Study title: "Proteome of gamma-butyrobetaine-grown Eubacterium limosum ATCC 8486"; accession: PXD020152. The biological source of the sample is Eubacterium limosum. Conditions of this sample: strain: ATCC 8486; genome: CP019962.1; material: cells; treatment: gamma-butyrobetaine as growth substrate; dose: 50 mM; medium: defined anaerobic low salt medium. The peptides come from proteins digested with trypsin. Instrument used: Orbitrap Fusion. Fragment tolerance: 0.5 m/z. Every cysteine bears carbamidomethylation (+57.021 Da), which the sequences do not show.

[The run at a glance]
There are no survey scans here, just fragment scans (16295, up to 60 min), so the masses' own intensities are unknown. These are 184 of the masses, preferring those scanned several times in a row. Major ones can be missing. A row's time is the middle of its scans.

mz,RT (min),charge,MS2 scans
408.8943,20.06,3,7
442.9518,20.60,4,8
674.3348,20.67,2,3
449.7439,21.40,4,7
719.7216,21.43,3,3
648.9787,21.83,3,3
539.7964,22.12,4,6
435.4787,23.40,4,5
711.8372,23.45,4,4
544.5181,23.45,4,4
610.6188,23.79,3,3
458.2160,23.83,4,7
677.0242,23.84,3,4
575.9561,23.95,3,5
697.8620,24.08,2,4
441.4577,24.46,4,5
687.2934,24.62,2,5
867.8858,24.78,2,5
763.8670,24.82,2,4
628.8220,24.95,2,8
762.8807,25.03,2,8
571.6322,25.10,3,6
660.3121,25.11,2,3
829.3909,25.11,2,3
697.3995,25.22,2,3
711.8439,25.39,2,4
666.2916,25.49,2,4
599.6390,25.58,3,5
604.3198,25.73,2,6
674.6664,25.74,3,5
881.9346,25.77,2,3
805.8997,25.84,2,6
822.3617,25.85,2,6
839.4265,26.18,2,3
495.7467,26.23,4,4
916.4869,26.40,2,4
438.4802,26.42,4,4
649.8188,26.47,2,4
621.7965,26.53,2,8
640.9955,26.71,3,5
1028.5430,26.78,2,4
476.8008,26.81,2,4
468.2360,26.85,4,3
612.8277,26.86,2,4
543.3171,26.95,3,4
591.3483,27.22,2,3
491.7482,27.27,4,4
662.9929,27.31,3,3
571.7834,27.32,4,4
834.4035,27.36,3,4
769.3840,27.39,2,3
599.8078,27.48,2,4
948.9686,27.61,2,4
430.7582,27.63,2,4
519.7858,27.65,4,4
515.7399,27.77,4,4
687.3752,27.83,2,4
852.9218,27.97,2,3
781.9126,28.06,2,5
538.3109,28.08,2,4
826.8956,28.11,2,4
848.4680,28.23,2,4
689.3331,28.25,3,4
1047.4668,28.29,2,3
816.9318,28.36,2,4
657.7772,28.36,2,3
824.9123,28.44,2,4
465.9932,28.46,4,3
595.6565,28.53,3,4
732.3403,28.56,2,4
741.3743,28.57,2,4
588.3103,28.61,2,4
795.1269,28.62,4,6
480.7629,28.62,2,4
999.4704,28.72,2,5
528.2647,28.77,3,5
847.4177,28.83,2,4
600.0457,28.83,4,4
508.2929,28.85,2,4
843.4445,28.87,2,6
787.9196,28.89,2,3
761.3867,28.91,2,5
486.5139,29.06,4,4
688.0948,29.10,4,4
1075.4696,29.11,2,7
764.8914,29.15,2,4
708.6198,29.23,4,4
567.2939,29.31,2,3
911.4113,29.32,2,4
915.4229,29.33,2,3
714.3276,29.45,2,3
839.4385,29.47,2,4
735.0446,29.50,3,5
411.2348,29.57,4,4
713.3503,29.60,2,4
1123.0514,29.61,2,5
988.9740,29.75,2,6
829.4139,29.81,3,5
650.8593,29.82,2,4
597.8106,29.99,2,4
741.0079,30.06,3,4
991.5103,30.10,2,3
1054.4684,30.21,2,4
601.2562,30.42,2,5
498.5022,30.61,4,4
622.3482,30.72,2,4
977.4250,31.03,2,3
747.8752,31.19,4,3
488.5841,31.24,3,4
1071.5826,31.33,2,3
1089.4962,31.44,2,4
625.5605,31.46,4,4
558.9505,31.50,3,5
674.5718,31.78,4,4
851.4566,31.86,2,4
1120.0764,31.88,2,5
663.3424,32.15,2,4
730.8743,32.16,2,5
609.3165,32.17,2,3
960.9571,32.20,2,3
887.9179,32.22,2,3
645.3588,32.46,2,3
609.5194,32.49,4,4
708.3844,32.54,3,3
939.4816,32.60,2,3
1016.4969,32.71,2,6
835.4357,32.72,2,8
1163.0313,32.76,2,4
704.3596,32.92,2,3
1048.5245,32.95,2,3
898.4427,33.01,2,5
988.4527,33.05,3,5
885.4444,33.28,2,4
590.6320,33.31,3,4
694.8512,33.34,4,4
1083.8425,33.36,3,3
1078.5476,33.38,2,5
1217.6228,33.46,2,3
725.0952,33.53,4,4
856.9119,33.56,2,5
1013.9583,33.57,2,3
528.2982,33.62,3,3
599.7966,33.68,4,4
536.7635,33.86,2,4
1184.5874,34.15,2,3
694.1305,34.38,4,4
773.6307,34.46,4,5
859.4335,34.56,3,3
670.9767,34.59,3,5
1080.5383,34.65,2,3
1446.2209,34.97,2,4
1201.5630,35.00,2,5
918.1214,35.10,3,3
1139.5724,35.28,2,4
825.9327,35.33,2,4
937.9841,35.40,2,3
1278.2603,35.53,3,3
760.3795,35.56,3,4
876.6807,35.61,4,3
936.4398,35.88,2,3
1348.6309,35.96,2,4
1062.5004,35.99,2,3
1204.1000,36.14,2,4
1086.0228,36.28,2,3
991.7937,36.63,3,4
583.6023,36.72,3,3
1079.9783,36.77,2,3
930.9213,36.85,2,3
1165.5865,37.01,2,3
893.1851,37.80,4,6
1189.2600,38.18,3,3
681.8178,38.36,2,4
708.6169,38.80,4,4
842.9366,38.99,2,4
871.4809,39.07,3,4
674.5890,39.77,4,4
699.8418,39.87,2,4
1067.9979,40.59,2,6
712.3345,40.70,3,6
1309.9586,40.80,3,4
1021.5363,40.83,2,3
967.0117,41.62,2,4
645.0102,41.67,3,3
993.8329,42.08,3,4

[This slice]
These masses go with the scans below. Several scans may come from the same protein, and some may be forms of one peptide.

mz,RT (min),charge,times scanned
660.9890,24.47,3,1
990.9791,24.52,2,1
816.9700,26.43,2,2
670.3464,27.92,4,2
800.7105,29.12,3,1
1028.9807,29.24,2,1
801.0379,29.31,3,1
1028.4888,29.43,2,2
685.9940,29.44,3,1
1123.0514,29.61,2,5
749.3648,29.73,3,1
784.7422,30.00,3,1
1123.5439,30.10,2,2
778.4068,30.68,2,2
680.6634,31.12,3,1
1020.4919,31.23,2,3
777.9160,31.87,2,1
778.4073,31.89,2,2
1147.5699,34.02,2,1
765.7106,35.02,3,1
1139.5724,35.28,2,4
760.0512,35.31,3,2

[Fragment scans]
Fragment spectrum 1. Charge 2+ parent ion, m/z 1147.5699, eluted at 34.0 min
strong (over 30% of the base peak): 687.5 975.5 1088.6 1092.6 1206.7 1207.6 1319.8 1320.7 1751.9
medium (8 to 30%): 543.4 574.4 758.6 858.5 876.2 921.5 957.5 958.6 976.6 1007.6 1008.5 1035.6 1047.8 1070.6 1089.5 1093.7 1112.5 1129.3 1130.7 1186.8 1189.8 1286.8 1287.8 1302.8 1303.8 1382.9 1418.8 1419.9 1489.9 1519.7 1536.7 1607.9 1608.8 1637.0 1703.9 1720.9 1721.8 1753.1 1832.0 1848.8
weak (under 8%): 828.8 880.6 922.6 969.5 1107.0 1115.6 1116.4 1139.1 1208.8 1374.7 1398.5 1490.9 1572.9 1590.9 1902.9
Best hit: SLQDVDM(+15.99)AVINGNYALQADLK
Est. probability: 99%
Competing matches: none
Protein: Lipoprotein (B2M23_12520, A0AAC9QV52)
Annotation:
b5	543.4
y5	574.4
y6	687.5
y7	758.6
b8-H2O	858.5
y8	921.5
y8 isotope	922.6
b9-H2O	957.5
b9	975.5
b9 isotope	976.6
y9	1035.6
y19 2+	1047.8
b10-H2O	1070.6
b10	1088.6
b10 isotope	1089.5
y10	1092.6
y10 isotope	1093.7
y11	1206.7
y11 isotope	1207.6
y12	1319.8
y12 isotope	1320.7
y13	1418.8
y13 isotope	1419.9
y14	1489.9
y14 isotope	1490.9
b14-NH3	1519.7
b14	1536.7
b15-NH3	1590.9
b15	1607.9
b15 isotope	1608.8
y15	1637.0
b16-NH3	1703.9
b16	1720.9
b16 isotope	1721.8
y16	1751.9
y16 isotope	1753.1
b17	1848.8
b18-NH3	1902.9

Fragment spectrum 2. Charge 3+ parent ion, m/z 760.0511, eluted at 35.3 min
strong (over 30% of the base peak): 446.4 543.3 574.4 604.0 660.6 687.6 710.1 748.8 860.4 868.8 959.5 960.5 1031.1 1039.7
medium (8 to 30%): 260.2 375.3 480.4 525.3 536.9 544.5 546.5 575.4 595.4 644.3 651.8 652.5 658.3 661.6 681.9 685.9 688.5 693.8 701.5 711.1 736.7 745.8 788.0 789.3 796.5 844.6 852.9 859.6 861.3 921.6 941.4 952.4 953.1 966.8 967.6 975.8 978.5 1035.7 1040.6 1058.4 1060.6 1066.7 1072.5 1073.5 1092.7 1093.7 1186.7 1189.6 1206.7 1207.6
Against scan 1, the neutral mass is about 15.99 Da lighter. The peaks in common include scan 1's b5, y5, y6, y8, y9, y10 and y11. Moved by the same mass, divided by the ion's charge: that scan's b9 to 959.5, b10 to 1072.5, y19 2+ to 1039.7.
Best hit: SLQDVDMAVINGNYALQADLK
Est. probability: 99%
Competing matches: none
Protein: Lipoprotein (B2M23_12520, A0AAC9QV52)
Annotation:
y2	260.2
y3	375.3
y4	446.4
b5-H2O	525.3
b10 2+	536.9
b5	543.3
b5 isotope	544.5
y5	574.4
y5 isotope	575.4
y11 2+	604.0
b6	658.3
y12 2+	660.6
y6	687.6
y6 isotope	688.5
y13 2+	710.1
y14 2+	745.8
b7	789.3
b15 2+	796.5
b16 2+	852.9
y16-H2O 2+	859.6
b8	860.4
b8 isotope	861.3
y16 2+	868.8
y8	921.6
b18 2+	952.4
b9	959.5
b9 isotope	960.5
y18 2+	975.8
y9	1035.7
y19 2+	1039.7
b20 2+	1066.7
b10	1072.5
b10 isotope	1073.5
y10	1092.7
b11	1186.7
y11-NH3	1189.6
y11	1206.7
y11 isotope	1207.6

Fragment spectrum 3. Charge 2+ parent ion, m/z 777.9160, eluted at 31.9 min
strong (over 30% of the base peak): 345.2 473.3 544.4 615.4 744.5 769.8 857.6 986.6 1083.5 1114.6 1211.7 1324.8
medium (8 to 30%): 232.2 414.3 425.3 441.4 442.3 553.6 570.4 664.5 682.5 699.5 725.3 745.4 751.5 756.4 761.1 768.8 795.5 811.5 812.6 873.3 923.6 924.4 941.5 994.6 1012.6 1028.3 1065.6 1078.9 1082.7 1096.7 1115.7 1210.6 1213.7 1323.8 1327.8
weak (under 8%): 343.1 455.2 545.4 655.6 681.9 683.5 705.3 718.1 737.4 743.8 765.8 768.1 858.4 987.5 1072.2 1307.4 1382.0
Best hit: NLNVQELEAAQLGR
Est. probability: 99%
Competing matches: none
Protein: Lipoprotein (B2M23_12520, A0AAC9QV52)
Annotation:
y2	232.2
y3	345.2
b4	441.4
y4-H2O	455.2
y4	473.3
y5	544.4
y5 isotope	545.4
y6	615.4
y12-H2O 2+	655.6
y12 2+	664.5
y7	744.5
y7 isotope	745.4
parent-H2O 2+	768.8
parent-NH3 2+	769.8
b7	811.5
y8	857.6
y8 isotope	858.4
y9	986.6
y9 isotope	987.5
b9-NH3	994.6
b10-NH3	1065.6
b10	1082.7
y10-H2O	1096.7
y10	1114.6
y10 isotope	1115.7
b11	1210.6
y11	1213.7
b12	1323.8
y12	1327.8

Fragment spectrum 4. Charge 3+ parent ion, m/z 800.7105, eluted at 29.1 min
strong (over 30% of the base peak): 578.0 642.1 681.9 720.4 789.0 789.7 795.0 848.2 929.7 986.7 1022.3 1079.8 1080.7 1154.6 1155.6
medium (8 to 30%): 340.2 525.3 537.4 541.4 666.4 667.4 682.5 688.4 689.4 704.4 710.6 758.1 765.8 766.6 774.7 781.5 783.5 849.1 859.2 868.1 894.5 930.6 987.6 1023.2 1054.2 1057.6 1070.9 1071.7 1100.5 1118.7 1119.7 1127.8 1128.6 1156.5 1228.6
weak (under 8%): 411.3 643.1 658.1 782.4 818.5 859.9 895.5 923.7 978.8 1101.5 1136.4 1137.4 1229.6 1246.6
Best hit: ELDANYFQHKPYLDEFNEK
Est. probability: 99%
Competing matches: none
Protein: Lipoprotein (B2M23_12520, A0AAC9QV52)
Annotation:
b3-H2O	340.2
b4-H2O	411.3
b5-H2O	525.3
y4	537.4
y9 2+	578.0
y10 2+	642.1
y15 3+	658.1
y5	666.4
y5 isotope	667.4
y16 3+	681.9
b6-H2O	688.4
y11 2+	710.6
y17 3+	720.4
y18 3+	758.1
y12 2+	774.7
y6	781.5
y6 isotope	782.4
parent-H2O 3+	795.0
y13 2+	848.2
b14-H2O 2+	859.2
b14 2+	868.1
y7	894.5
y7 isotope	895.5
b15-H2O 2+	923.7
y14 2+	929.7
y15 2+	986.7
y16 2+	1022.3
b17-H2O 2+	1054.2
y8	1057.6
y17 2+	1079.8
b9-H2O	1100.5
b9 or b18-H2O 2+	1118.7
b18 2+	1127.8
y18 2+	1136.4
y9	1154.6
y9 isotope	1155.6
b10	1246.6

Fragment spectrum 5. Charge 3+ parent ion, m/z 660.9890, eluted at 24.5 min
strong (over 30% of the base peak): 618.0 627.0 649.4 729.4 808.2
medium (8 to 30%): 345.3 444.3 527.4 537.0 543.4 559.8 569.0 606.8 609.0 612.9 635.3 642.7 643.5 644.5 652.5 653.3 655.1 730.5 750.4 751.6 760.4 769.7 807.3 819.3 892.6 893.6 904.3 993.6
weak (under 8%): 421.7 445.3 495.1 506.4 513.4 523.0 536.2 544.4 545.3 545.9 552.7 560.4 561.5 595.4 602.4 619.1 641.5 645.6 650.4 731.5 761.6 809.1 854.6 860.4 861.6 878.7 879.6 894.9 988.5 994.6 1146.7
Best hit: EEKDSEAAQTYAN(+0.98)VVAVR
Est. probability: 95%
Competing matches: none
Protein: Lipoprotein (B2M23_12520, A0AAC9QV52)
Annotation:
y3	345.3
y4	444.3
y4 isotope	445.3
y5	543.4
y5 isotope	544.4
b10 2+	545.3
y17 3+ or b11-H2O 2+	618.0
b11 2+	627.0
parent-H2O 3+	655.1
y7	729.4
y7 isotope	730.5
b14-H2O 2+	760.4
b14 2+	769.7
b15 2+	819.3
b16 2+	854.6
b8	860.4
y8	892.6
y8 isotope	893.6
b17-H2O 2+	894.9
b17 2+	904.3
b9	988.5
y9	993.6
y9 isotope	994.6

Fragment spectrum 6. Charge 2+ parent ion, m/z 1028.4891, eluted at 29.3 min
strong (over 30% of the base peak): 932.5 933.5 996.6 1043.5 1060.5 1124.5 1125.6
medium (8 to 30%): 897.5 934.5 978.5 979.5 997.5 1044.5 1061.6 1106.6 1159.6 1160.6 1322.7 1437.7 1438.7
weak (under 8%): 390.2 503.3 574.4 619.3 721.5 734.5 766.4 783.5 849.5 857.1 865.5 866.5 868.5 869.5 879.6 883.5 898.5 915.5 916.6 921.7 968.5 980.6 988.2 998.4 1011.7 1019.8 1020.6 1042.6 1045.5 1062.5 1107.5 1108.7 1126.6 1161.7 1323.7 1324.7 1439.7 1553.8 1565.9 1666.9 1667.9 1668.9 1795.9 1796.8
Best hit: ITEFQDYVQPNM(+15.99)ALENK
Est. probability: 99%
Competing matches: none
Protein: Lipoprotein (B2M23_12520, A0AAC9QV52)
Annotation:
y3	390.2
y4	503.3
y5	574.4
b5	619.3
y6	721.5
b6	734.5
y13 2+	783.5
y14 2+	857.1
b7	897.5
b7 isotope	898.5
y8-NH3	915.5
y8-NH3 isotope	916.6
y15 2+	921.7
y8	932.5
y8 isotope	933.5
a8	968.5
b8-H2O	978.5
b8-NH3	979.5
b8-NH3 isotope	980.6
b8	996.6
b8 isotope	997.5
y9-H2O	1042.6
y9-NH3	1043.5
y9-NH3 isotope	1044.5
y9	1060.5
y9 isotope	1061.6
b9-H2O	1106.6
b9	1124.5
b9 isotope	1125.6
y10	1159.6
y10 isotope	1160.6
y11	1322.7
y11 isotope	1323.7
y12	1437.7
y12 isotope	1438.7
b13	1553.8
b14	1666.9
b14 isotope	1667.9
b15	1795.9
b15 isotope	1796.8

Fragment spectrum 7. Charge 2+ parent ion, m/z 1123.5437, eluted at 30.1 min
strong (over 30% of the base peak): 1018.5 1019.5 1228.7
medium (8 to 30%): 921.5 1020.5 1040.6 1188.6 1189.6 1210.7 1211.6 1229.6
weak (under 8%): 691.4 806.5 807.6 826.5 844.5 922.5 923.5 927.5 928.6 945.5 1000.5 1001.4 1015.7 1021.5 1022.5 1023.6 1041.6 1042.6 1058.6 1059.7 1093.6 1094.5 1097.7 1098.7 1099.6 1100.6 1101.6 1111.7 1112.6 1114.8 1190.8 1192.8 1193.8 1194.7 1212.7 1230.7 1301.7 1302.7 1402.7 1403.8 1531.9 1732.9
Best hit: SLAELSDGATIAVPN(+0.98)DTTNEAR
Est. probability: 75%
Competing matches: SLAELSDGATIAVPNDTTN(+0.98)EAR - 10%; something unlisted - 15%
These differ only in where the modification sits.
Protein: Lipoprotein (B2M23_12520, A0AAC9QV52)
Annotation (best match):
y6	691.4
y7	806.5
y7 isotope	807.6
y8	921.5
y8 isotope	922.5
b10-H2O	927.5
b10-H2O isotope	928.6
b10	945.5
y9-H2O	1000.5
y9	1018.5
y9 isotope	1019.5
b11-H2O	1040.6
b11-H2O isotope	1041.6
b11	1058.6
b11 isotope	1059.7
y10-H2O	1099.6
y10-NH3	1100.6
b12-H2O	1111.7
b12-H2O isotope	1112.6
y11	1188.6
y11 isotope	1189.6
b13-H2O	1210.7
b13-H2O isotope	1211.6
b13	1228.7
b13 isotope	1229.6
y12	1301.7
y12 isotope	1302.7
y13	1402.7
y13 isotope	1403.8

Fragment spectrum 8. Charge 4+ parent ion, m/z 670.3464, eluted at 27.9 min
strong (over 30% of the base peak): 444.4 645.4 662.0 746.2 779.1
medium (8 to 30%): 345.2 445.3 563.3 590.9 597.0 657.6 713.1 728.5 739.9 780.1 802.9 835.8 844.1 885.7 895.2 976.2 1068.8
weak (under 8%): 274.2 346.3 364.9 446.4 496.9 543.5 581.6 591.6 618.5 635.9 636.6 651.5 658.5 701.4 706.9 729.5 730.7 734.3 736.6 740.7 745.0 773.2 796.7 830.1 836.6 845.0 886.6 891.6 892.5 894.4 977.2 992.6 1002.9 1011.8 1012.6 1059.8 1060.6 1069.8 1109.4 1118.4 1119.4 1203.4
Against scan 5, the neutral mass is about 697.41 Da heavier. Shared peaks include scan 5's y3 and y4. Shifted by that mass, divided by the ion's charge: scan 5's b10 2+ to 894.4 (b17 2+ here), b11 2+ to 976.2 (b18 2+ here), b14 2+ to 1118.4 (b21 2+ here), b16 2+ to 1203.4 (b23 2+ here).
Best hit: VTDALAKEEKDSEAAQTYANVVAVR
Est. probability: 90%
Competing matches: none
Protein: Lipoprotein (B2M23_12520, A0AAC9QV52)
Annotation:
y2	274.2
y3	345.2
y7 2+	364.9
y4	444.4
y4 isotope	445.3
b16 3+	563.3
y6	657.6
y6 isotope	658.5
b20 3+	713.1
y7	728.5
y7 isotope	729.5
y14 2+	739.9
b21 3+	746.2
b22 3+	779.1
b23 3+	802.9
b24 3+ or b16-NH3 2+	835.8
b16 2+	844.1
b17-H2O 2+	885.7
y8	891.6
y8 isotope	892.5
b17 2+	894.4
b18 2+	976.2
y9	992.6
b19 2+	1011.8
b20 2+	1068.8
b21 2+	1118.4
b23 2+	1203.4

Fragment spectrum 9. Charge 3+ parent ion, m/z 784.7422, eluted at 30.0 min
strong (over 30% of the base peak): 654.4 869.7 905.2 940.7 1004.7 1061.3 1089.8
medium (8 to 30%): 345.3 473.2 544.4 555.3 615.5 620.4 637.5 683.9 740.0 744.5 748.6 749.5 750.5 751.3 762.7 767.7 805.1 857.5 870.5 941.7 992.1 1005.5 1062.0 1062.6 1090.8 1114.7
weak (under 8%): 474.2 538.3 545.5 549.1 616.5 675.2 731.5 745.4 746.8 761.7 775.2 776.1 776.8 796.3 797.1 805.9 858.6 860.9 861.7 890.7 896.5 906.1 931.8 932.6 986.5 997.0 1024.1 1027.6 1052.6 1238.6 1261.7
Relative to scan 3, the neutral mass is about 797.39 Da heavier. The peaks in common include that scan's y3, y4, y5, y6, y7, y8, y9 and y10. Moved by the same mass: scan 3's b4 to 1238.6 (b11 here).
Best hit: DITENPKNLNVQELEAAQLGR
Est. probability: 99%
Competing matches: none
Protein: Lipoprotein (B2M23_12520, A0AAC9QV52)
Annotation:
y3	345.3
y4	473.2
y4 isotope	474.2
y5	544.4
y5 isotope	545.5
b5-H2O	555.3
y6	615.5
y6 isotope	616.5
b12 2+	683.9
y7	744.5
y7 isotope	745.4
b13 2+	748.6
b14 2+	805.1
y8	857.5
y8 isotope	858.6
b15 2+	869.7
y16 2+	890.7
b16 2+	905.2
b17 2+	940.7
y9	986.5
b18 2+	1004.7
b19 2+	1061.3
y19 2+	1062.6
b20 2+	1089.8
y10	1114.7
b11	1238.6

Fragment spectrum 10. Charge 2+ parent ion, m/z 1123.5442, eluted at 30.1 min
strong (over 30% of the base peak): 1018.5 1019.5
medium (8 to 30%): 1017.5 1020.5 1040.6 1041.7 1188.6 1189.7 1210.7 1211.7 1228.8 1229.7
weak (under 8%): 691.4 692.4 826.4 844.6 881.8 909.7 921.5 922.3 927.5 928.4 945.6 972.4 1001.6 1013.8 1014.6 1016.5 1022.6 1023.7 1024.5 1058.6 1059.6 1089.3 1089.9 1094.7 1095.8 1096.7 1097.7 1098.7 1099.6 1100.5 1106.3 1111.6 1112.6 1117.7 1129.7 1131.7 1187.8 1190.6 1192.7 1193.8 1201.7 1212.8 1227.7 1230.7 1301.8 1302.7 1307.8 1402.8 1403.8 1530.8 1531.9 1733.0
Best hit: SLAELSDGATIAVPN(+0.98)DTTNEAR
Est. probability: 55%
Competing matches: SLAELSDGATIAVPNDTTN(+0.98)EAR - 30%; something unlisted - 15%
These differ only in where the modification sits.
Protein: Lipoprotein (B2M23_12520, A0AAC9QV52)
Annotation (best match):
y6	691.4
y6 isotope	692.4
y8	921.5
b10-H2O	927.5
b10-H2O isotope	928.4
b10	945.6
y20-H2O 2+	1014.6
y9	1018.5
y9 isotope	1019.5
y20 2+	1023.7
b11-H2O	1040.6
b11-H2O isotope	1041.7
b11	1058.6
b11 isotope	1059.6
y10-H2O	1099.6
b12-NH3	1112.6
y10	1117.7
b12	1129.7
y11	1188.6
y11 isotope	1189.7
b13-H2O	1210.7
b13	1228.8
b13 isotope	1229.7
y12	1301.8
y12 isotope	1302.7
b14-H2O	1307.8
y13	1402.8
y13 isotope	1403.8
y15	1530.8
y15 isotope	1531.9

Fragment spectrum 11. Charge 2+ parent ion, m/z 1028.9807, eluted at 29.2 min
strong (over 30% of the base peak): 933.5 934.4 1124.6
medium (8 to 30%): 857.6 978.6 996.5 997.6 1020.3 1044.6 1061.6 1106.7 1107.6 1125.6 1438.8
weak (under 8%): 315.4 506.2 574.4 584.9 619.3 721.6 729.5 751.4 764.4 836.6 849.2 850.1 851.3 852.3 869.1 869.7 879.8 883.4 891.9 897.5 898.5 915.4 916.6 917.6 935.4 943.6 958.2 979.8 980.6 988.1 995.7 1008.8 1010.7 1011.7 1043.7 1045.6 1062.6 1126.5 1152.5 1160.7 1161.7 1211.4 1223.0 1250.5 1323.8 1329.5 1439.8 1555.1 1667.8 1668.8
Against scan 6, this peptide measures about 0.98 Da heavier. Recurring here: that scan's b5, b7, b8, b9, y5, y6 and y14 2+.
Best hit: ITEFQDYVQPN(+0.98)M(+15.99)ALENK
Est. probability: 95%
Competing matches: none
Protein: Lipoprotein (B2M23_12520, A0AAC9QV52)
Annotation:
y5	574.4
b5	619.3
y6	721.6
y14 2+	857.6
b7	897.5
b7 isotope	898.5
y8	933.5
y8 isotope	934.4
b8-H2O	978.6
b8-H2O isotope	979.8
b8	996.5
b8 isotope	997.6
parent-H2O 2+	1020.3
y9-H2O	1043.7
y9-NH3	1044.6
y9-NH3 isotope	1045.6
y9	1061.6
y9 isotope	1062.6
b9-H2O	1106.7
b9	1124.6
b9 isotope	1125.6
y10	1160.7
y10 isotope	1161.7
y11	1323.8
y12	1438.8
y12 isotope	1439.8
b14	1667.8
b14 isotope	1668.8

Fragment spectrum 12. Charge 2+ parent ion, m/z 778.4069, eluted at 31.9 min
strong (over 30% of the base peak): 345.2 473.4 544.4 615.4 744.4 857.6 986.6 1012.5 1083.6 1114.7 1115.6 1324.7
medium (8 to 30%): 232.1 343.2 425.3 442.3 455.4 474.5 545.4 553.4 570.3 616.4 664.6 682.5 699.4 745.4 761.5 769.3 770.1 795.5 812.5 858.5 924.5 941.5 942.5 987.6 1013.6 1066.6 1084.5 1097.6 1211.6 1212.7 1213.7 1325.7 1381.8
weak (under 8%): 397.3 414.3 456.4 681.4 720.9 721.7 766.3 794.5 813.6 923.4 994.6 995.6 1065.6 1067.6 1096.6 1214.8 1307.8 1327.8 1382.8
Compared with scan 3, the neutral mass is about 0.98 Da heavier. Shared peaks include that scan's y6, y7, y8, y9, y10, y11, y12 and y12 2+.
Best hit: N(+0.98)LNVQELEAAQLGR
Est. probability: 95%
Competing matches: none
Protein: Lipoprotein (B2M23_12520, A0AAC9QV52)
Annotation:
y2	232.1
b3	343.2
y3	345.2
a4	414.3
b4-NH3	425.3
b4	442.3
y4-H2O	455.4
y4	473.4
y4 isotope	474.5
y5	544.4
y5 isotope	545.4
b5-NH3	553.4
b5	570.3
y6	615.4
y6 isotope	616.4
y12 2+	664.6
b6-H2O	681.4
b6-NH3	682.5
b6	699.4
y13 2+	720.9
y7	744.4
y7 isotope	745.4
parent-H2O 2+	769.3
b7-H2O	794.5
b7-NH3	795.5
b7	812.5
b7 isotope	813.6
y8	857.6
y8 isotope	858.5
b8-H2O	923.4
b8-NH3	924.5
b8	941.5
b8 isotope	942.5
y9	986.6
y9 isotope	987.6
b9-H2O	994.6
b9-NH3	995.6
b9	1012.5
b9 isotope	1013.6
b10-H2O	1065.6
b10-NH3	1066.6
b10-NH3 isotope	1067.6
b10	1083.6
b10 isotope	1084.5
y10-H2O	1096.6
y10-NH3	1097.6
y10	1114.7
y10 isotope	1115.6
b11	1211.6
b11 isotope	1212.7
y11	1213.7
y11 isotope	1214.8
b12-NH3	1307.8
b12	1324.7
b12 isotope	1325.7
y12	1327.8
b13	1381.8
b13 isotope	1382.8

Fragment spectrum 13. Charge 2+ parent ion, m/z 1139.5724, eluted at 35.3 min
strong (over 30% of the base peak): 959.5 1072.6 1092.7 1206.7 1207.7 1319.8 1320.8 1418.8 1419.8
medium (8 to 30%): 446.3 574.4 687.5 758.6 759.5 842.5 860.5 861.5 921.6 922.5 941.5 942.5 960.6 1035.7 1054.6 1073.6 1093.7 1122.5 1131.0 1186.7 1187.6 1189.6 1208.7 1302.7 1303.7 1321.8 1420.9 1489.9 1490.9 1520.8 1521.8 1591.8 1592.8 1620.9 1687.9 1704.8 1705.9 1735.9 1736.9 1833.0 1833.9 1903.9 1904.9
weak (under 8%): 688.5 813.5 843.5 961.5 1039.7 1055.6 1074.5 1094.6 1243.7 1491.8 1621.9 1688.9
Same neutral mass as scan 2, in a different charge state and at about the same time. Shared peaks include that scan's y4, y5, y6, y8, y9, y10, y11 and y19 2+.
Best hit: SLQDVDMAVINGNYALQADLK
Est. probability: 99%
Competing matches: none
Protein: Lipoprotein (B2M23_12520, A0AAC9QV52)
Annotation:
y4	446.3
y5	574.4
y6	687.5
y6 isotope	688.5
y7	758.6
y7 isotope	759.5
b8-H2O	842.5
b8	860.5
b8 isotope	861.5
y8	921.6
y8 isotope	922.5
b9-H2O	941.5
b9	959.5
b9 isotope	960.6
y9	1035.7
y19 2+	1039.7
b10-H2O	1054.6
b10	1072.6
b10 isotope	1073.6
y10	1092.7
y10 isotope	1093.7
parent-H2O 2+	1131.0
b11	1186.7
b11 isotope	1187.6
y11-NH3	1189.6
y11	1206.7
y11 isotope	1207.7
b12	1243.7
y12-NH3	1302.7
y12-NH3 isotope	1303.7
y12	1319.8
y12 isotope	1320.8
y13	1418.8
y13 isotope	1419.8
y14	1489.9
y14 isotope	1490.9
b14	1520.8
b14 isotope	1521.8
b15	1591.8
b15 isotope	1592.8
y15	1620.9
y15 isotope	1621.9
b16-NH3	1687.9
b16-NH3 isotope	1688.9
b16	1704.8
b16 isotope	1705.9
y16	1735.9
y16 isotope	1736.9
b17	1833.0
b17 isotope	1833.9
b18	1903.9
b18 isotope	1904.9

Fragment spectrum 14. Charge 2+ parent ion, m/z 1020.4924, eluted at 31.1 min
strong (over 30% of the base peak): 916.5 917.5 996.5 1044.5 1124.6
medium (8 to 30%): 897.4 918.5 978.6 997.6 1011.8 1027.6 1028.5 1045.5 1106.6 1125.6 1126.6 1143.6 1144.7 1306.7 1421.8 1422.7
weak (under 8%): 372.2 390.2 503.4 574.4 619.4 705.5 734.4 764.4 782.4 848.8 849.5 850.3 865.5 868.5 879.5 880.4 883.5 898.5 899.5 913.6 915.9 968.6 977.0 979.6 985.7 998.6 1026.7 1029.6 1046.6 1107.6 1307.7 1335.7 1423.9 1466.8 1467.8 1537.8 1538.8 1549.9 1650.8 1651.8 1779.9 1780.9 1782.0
Compared with scan 6, the neutral mass is about 15.99 Da lighter. Shared peaks include scan 6's b5, b6, b7, b8, b9, y3, y4 and y5. Shifted by that mass: scan 6's b13 to 1537.8, b14 to 1650.8, b15 to 1779.9, y6 to 705.5, y8 to 916.5.
Best hit: ITEFQDYVQPNMALENK
Est. probability: 99%
Competing matches: none
Protein: Lipoprotein (B2M23_12520, A0AAC9QV52)
Annotation:
y3-H2O	372.2
y3	390.2
y4	503.4
y5	574.4
b5	619.4
y6	705.5
b6	734.4
b7-H2O	879.5
b7-NH3	880.4
b7	897.4
y15 2+	913.6
y8	916.5
y8 isotope	917.5
a8	968.6
b8-H2O	978.6
b8	996.5
b8 isotope	997.6
parent-H2O 2+	1011.8
y9-NH3	1027.6
y9-NH3 isotope	1028.5
y9	1044.5
y9 isotope	1045.5
b9-H2O	1106.6
b9	1124.6
b9 isotope	1125.6
y10	1143.6
y10 isotope	1144.7
y11	1306.7
b11	1335.7
y12	1421.8
y12 isotope	1422.7
b12	1466.8
b12 isotope	1467.8
b13	1537.8
b13 isotope	1538.8
y13	1549.9
b14	1650.8
b14 isotope	1651.8
b15	1779.9
b15 isotope	1780.9

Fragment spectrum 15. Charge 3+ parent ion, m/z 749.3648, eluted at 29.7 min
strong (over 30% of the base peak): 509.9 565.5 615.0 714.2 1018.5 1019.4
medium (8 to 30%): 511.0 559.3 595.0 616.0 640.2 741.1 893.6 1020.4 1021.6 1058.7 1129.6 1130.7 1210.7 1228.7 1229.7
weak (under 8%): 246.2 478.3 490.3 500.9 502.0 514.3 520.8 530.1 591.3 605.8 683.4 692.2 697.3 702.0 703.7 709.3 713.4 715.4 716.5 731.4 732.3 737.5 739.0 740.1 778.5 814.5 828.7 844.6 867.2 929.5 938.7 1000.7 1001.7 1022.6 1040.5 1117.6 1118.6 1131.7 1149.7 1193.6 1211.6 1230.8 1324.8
Best hit: SLAELSDGATIAVPNDTTN(+0.98)EAR
Est. probability: 95%
Competing matches: none
Protein: Lipoprotein (B2M23_12520, A0AAC9QV52)
Annotation:
y2	246.2
y4	490.3
y9 2+	509.9
b5	514.3
y10 2+	559.3
b12 2+	565.5
y5	591.3
y11 2+	595.0
b13 2+	615.0
y6	692.2
y13 2+	702.0
y14 2+	737.5
b17 2+	828.7
b9	844.6
y17 2+	867.2
y9	1018.5
y9 isotope	1019.4
b11	1058.7
y10	1117.6
y10 isotope	1118.6
b12	1129.6
b12 isotope	1130.7
b13-H2O	1210.7
b13-H2O isotope	1211.6
b13	1228.7
b13 isotope	1229.7

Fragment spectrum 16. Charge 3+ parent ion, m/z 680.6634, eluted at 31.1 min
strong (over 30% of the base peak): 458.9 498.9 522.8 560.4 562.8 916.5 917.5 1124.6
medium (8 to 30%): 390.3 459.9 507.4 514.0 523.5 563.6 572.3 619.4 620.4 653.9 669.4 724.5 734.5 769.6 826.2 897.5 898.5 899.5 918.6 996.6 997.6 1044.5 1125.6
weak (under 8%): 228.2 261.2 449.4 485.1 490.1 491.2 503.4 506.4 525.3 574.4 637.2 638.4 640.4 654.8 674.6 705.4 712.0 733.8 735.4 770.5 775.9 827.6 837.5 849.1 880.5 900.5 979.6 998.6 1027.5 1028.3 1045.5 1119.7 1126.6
The same neutral mass as scan 14, in a different charge state and at about the same time. Shared peaks include that scan's b8, b9, y3, y4, y5, y6, y8 and y9.
Best hit: ITEFQDYVQPNMALENK
Est. probability: 99%
Competing matches: none
Protein: Lipoprotein (B2M23_12520, A0AAC9QV52)
Annotation:
y2	261.2
y3	390.3
y8 2+	458.9
b8 2+	498.9
y4	503.4
y9-H2O 2+	514.0
y9 2+	522.8
b9 2+	562.8
y10 2+	572.3
y5	574.4
b5	619.4
y11 2+	653.9
y6	705.4
b13 2+	769.6
b14 2+	826.2
y14 2+	849.1
b7-NH3	880.5
b7	897.5
b7 isotope	898.5
y8	916.5
y8 isotope	917.5
b8	996.6
b8 isotope	997.6
y9-NH3	1027.5
y9	1044.5
y9 isotope	1045.5
b9	1124.6
b9 isotope	1125.6

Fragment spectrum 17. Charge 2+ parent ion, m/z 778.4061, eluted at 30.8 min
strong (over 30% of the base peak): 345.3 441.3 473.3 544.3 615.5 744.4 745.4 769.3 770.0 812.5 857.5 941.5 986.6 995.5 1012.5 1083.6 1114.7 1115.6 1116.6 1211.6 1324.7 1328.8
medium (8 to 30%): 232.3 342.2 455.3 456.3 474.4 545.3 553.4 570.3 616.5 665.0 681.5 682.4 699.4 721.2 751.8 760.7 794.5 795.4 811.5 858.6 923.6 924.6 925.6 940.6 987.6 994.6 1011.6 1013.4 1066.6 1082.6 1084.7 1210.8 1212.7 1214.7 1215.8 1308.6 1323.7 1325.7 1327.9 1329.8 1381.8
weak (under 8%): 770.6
Same precursor as scan 12. A modification may sit on another residue here, which would move the fragments between the two sites. Shared peaks include scan 12's y3, y4, y5, y6, y7, y8, y9 and y12 2+.
Best hit: NLNVQ(+0.98)ELEAAQLGR
Est. probability: 98%
Competing matches: none
Protein: Lipoprotein (B2M23_12520, A0AAC9QV52)
Annotation:
y2	232.3
b3	342.2
y3	345.3
b4	441.3
y4-H2O	455.3
y4	473.3
y4 isotope	474.4
y5	544.3
y5 isotope	545.3
b5-NH3	553.4
b5	570.3
y6	615.5
y6 isotope	616.5
y12 2+	665.0
b6-H2O	681.5
b6	699.4
y7	744.4
y7 isotope	745.4
parent-H2O 2+	769.3
b7-H2O	794.5
b7-NH3	795.4
b7	812.5
y8	857.5
y8 isotope	858.6
b8-H2O	923.6
b8	941.5
y9	986.6
y9 isotope	987.6
b9-H2O	994.6
b9-NH3	995.5
b9	1012.5
b9 isotope	1013.4
b10-NH3	1066.6
b10	1083.6
b10 isotope	1084.7
y10	1115.6
y10 isotope	1116.6
b11	1211.6
b11 isotope	1212.7
y11	1214.7
y11 isotope	1215.8
b12	1324.7
b12 isotope	1325.7
y12	1328.8
y12 isotope	1329.8
b13	1381.8

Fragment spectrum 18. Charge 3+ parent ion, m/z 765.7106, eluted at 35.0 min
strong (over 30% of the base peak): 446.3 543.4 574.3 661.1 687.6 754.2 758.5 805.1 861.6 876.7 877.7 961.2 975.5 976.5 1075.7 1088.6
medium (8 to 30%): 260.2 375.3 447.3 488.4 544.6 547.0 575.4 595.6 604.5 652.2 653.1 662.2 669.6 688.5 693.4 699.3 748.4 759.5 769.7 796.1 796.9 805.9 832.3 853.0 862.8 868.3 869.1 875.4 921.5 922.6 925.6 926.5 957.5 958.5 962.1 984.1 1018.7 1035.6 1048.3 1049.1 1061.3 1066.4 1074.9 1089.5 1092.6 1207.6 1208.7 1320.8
Relative to scan 1, the neutral mass is about 0.98 Da heavier. Recurring here: that scan's b10, y5, y6, y7, y8, y9, y10 and y19 2+.
Best hit: SLQDVDM(+15.99)AVIN(+0.98)GNYALQADLK
Est. probability: 98%
Competing matches: none
Protein: Lipoprotein (B2M23_12520, A0AAC9QV52)
Annotation:
y2	260.2
y3	375.3
y4	446.3
y4 isotope	447.3
b5	543.4
y10 2+	547.0
y5	574.3
y5 isotope	575.4
y11 2+	604.5
y12 2+	661.1
y6	687.6
y6 isotope	688.5
y7	758.5
y7 isotope	759.5
b15-H2O 2+	796.1
b15 2+	805.1
b16 2+	861.6
y16 2+	876.7
y8	921.5
y8 isotope	922.6
b17 2+	925.6
b9-H2O	957.5
b18 2+	961.2
b9	975.5
b9 isotope	976.5
y18 2+	984.1
b19 2+	1018.7
y9	1035.6
y19 2+	1048.3
b20 2+	1074.9
b10	1088.6
b10 isotope	1089.5
y10	1092.6
y11	1207.6
y11 isotope	1208.7
y12	1320.8

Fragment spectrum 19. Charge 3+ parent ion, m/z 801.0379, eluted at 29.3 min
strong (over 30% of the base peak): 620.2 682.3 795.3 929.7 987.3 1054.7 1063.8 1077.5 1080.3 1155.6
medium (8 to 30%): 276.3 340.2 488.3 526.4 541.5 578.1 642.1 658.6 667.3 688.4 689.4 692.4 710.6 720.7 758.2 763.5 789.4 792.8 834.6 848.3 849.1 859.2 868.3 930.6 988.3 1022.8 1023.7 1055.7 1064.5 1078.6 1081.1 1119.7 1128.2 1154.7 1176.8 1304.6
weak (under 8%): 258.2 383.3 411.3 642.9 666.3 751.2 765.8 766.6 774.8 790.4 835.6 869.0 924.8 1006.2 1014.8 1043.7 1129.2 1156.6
Compared with scan 4, the neutral mass is about 0.98 Da heavier. Shared peaks include scan 4's y12 2+, y13 2+, y14 2+, y15 3+, y16 3+, y17 2+, y17 3+ and y18 3+.
Best hit: ELDANYFQHKPYLDEFN(+0.98)EK
Est. probability: 65%
Competing matches: ELDANYFQ(+0.98)HKPYLDEFNEK - 25%
These differ only in where the modification sits.
Protein: Lipoprotein (B2M23_12520, A0AAC9QV52)
Annotation (best match):
y2-H2O	258.2
y2	276.3
b3-H2O	340.2
b4-H2O	411.3
y9 2+	578.1
y14 3+	620.2
y10 2+	642.1
y15 3+	658.6
y5	667.3
y16 3+	682.3
b6-H2O	688.4
b6-NH3	689.4
y17 3+	720.7
y18 3+	758.2
y12-H2O 2+	765.8
y12 2+	774.8
parent-H2O 3+	795.3
y13 2+	848.3
b14 2+	868.3
y14 2+	929.7
y15 2+	987.3
b16 2+	1006.2
y16 2+	1022.8
b17-H2O 2+	1054.7
b17 2+	1063.8
y17 2+	1080.3
b18 2+	1128.2
y9	1155.6
y9 isotope	1156.6

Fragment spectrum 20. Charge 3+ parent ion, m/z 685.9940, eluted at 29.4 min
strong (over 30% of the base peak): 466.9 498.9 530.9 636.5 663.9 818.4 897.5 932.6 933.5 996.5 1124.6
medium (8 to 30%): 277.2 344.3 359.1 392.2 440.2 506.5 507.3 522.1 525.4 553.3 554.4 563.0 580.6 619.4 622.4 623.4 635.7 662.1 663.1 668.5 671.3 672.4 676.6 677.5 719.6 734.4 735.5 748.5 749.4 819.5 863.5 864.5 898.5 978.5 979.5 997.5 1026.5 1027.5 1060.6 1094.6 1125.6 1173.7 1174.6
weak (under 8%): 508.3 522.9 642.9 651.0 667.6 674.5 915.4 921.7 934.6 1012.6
Same neutral mass as scan 6, in a different charge state and at about the same time. The peaks in common include scan 6's b5, b6, b7, b8, b9, y8, y9 and y15 2+.
Best hit: ITEFQDYVQPNM(+15.99)ALENK
Est. probability: 90%
Competing matches: none
Protein: Lipoprotein (B2M23_12520, A0AAC9QV52)
Annotation:
b3	344.3
y8 2+	466.9
b8 2+	498.9
y9 2+	530.9
b9 2+	563.0
y10 2+	580.6
b5	619.4
y11 2+	662.1
b11 2+	668.5
y12 2+	719.6
b6	734.4
y7-NH3	818.4
y7-NH3 isotope	819.5
b7	897.5
y8-NH3	915.4
y15 2+	921.7
y8	932.6
y8 isotope	933.5
b8-H2O	978.5
b8-H2O isotope	979.5
b8	996.5
b8 isotope	997.5
y9	1060.6
b9	1124.6
b9 isotope	1125.6

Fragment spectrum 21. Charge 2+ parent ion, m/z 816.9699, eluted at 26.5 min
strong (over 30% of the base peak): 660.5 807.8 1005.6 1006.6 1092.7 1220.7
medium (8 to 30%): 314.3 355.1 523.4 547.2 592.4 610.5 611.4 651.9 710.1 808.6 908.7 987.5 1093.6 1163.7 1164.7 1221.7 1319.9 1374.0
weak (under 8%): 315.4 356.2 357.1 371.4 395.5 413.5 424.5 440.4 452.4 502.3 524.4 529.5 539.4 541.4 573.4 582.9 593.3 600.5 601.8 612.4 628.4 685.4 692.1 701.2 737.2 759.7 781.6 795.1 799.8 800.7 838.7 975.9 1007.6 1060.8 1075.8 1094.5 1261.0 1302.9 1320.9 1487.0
Best hit: TIVVGASPTPHAEILK
Est. probability: 99%
Competing matches: none
Protein: Lipoprotein (B2M23_12520, A0AAC9QV52)
Annotation:
b3	314.3
b4-H2O	395.5
b4	413.5
b5-H2O	452.4
y4	502.3
b6-H2O	523.4
b6-H2O isotope	524.4
b6	541.4
y10 2+	547.2
y5	573.4
a7	600.5
b7-H2O	610.5
b7	628.4
y13 2+	660.5
y14 2+	710.1
y8	908.7
y9-H2O	987.5
y9	1005.6
y9 isotope	1006.6
b11	1060.8
y10-NH3	1075.8
y10	1092.7
y10 isotope	1093.6
y11	1163.7
y12	1220.7
y12 isotope	1221.7
y13-NH3	1302.9
y13	1319.9
y13 isotope	1320.9
b14	1374.0
b15	1487.0

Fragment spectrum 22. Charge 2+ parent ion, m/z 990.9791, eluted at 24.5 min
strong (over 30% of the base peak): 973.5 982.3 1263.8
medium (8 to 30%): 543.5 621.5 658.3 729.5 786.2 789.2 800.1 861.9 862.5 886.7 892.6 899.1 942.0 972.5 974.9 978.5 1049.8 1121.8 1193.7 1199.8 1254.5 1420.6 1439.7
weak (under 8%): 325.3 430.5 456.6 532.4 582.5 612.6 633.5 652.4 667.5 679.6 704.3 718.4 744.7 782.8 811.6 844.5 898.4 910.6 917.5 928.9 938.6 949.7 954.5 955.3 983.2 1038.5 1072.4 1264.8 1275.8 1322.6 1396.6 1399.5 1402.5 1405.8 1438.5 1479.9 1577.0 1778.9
Same neutral mass as scan 5, in a different charge state and at about the same time. Recurring here: scan 5's y5, y7 and y8.
Best hit: EEKDSEAAQTYAN(+0.98)VVAVR
Est. probability: 99%
Competing matches: none
Protein: Lipoprotein (B2M23_12520, A0AAC9QV52)
Annotation:
y5	543.5
y6	658.3
b6	718.4
y7	729.5
b7 or y15-H2O 2+	789.2
y16 2+	861.9
y8	892.6
parent-H2O 2+	982.3
b10-NH3	1072.4
y10	1121.8
y12	1263.8
y12 isotope	1264.8
b13-H2O	1420.6
b13	1438.5
y14	1479.9
y15-H2O	1577.0
a17	1778.9

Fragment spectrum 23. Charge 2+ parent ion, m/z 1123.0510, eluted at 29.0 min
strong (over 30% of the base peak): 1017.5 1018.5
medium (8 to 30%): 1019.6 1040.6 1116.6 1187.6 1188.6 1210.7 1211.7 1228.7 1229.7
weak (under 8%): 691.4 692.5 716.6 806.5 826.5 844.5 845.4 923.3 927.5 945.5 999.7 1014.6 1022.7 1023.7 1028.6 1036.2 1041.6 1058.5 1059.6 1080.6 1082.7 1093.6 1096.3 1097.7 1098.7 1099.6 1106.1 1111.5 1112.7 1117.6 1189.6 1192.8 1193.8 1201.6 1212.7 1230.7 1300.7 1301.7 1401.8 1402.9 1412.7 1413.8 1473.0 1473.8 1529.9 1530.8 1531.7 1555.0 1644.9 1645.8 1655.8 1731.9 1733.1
Against scan 15, this peptide measures about 0.99 Da lighter. Recurring here: scan 15's b9, b11 and b13.
Best hit: SLAELSDGATIAVPNDTTNEAR
Est. probability: 99%
Competing matches: none
Protein: Lipoprotein (B2M23_12520, A0AAC9QV52)
Annotation:
y6	691.4
y13-H2O 2+	692.5
b9	844.5
b9 isotope	845.4
b10-H2O	927.5
y9	1017.5
y9 isotope	1018.5
b11-H2O	1040.6
b11	1058.5
b11 isotope	1059.6
y10-H2O	1098.7
b12-H2O	1111.5
b12-H2O isotope	1112.7
y10	1116.6
y10 isotope	1117.6
y11	1187.6
y11 isotope	1188.6
b13-H2O	1210.7
b13-H2O isotope	1211.7
b13	1228.7
b13 isotope	1229.7
y12	1300.7
y12 isotope	1301.7
y13	1401.8
y13 isotope	1402.9
y15	1529.9
y15 isotope	1530.8
y16	1644.9
y16 isotope	1645.8

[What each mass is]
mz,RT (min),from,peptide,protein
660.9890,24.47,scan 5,EEKDSEAAQTYAN(+0.98)VVAVR,Lipoprotein (A0AAC9QV52)
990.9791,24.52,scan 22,EEKDSEAAQTYAN(+0.98)VVAVR,Lipoprotein (A0AAC9QV52)
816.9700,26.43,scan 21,TIVVGASPTPHAEILK,Lipoprotein (A0AAC9QV52)
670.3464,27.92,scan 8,VTDALAKEEKDSEAAQTYANVVAVR,Lipoprotein (A0AAC9QV52)
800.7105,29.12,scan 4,ELDANYFQHKPYLDEFNEK,Lipoprotein (A0AAC9QV52)
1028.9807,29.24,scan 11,ITEFQDYVQPN(+0.98)M(+15.99)ALENK,Lipoprotein (A0AAC9QV52)
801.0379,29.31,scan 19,ELDANYFQHKPYLDEFN(+0.98)EK (site uncertain),Lipoprotein (A0AAC9QV52)
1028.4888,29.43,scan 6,ITEFQDYVQPNM(+15.99)ALENK,Lipoprotein (A0AAC9QV52)
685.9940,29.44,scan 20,ITEFQDYVQPNM(+15.99)ALENK,Lipoprotein (A0AAC9QV52)
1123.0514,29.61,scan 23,SLAELSDGATIAVPNDTTNEAR,Lipoprotein (A0AAC9QV52)
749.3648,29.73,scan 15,SLAELSDGATIAVPNDTTN(+0.98)EAR,Lipoprotein (A0AAC9QV52)
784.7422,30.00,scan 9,DITENPKNLNVQELEAAQLGR,Lipoprotein (A0AAC9QV52)
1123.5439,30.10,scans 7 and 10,SLAELSDGATIAVPN(+0.98)DTTNEAR (site uncertain),Lipoprotein (A0AAC9QV52)
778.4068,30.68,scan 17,NLNVQ(+0.98)ELEAAQLGR,Lipoprotein (A0AAC9QV52)
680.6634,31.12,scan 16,ITEFQDYVQPNMALENK,Lipoprotein (A0AAC9QV52)
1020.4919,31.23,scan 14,ITEFQDYVQPNMALENK,Lipoprotein (A0AAC9QV52)
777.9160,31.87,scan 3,NLNVQELEAAQLGR,Lipoprotein (A0AAC9QV52)
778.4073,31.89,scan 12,N(+0.98)LNVQELEAAQLGR,Lipoprotein (A0AAC9QV52)
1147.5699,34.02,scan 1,SLQDVDM(+15.99)AVINGNYALQADLK,Lipoprotein (A0AAC9QV52)
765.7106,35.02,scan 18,SLQDVDM(+15.99)AVIN(+0.98)GNYALQADLK,Lipoprotein (A0AAC9QV52)
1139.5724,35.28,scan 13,SLQDVDMAVINGNYALQADLK,Lipoprotein (A0AAC9QV52)
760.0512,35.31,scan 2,SLQDVDMAVINGNYALQADLK,Lipoprotein (A0AAC9QV52)

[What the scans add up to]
- Scans 1, 2, 3, 4, 5, 6, 7, 8, 9, 10, 11, 12, 13, 14, 15, 16, 17, 18, 19, 20, 21, 22 and 23: 9 peptides of Lipoprotein (B2M23_12520, A0AAC9QV52). These scans cover residues 38-53, 68-103, 128-149 and 174-240 of its 277 residues.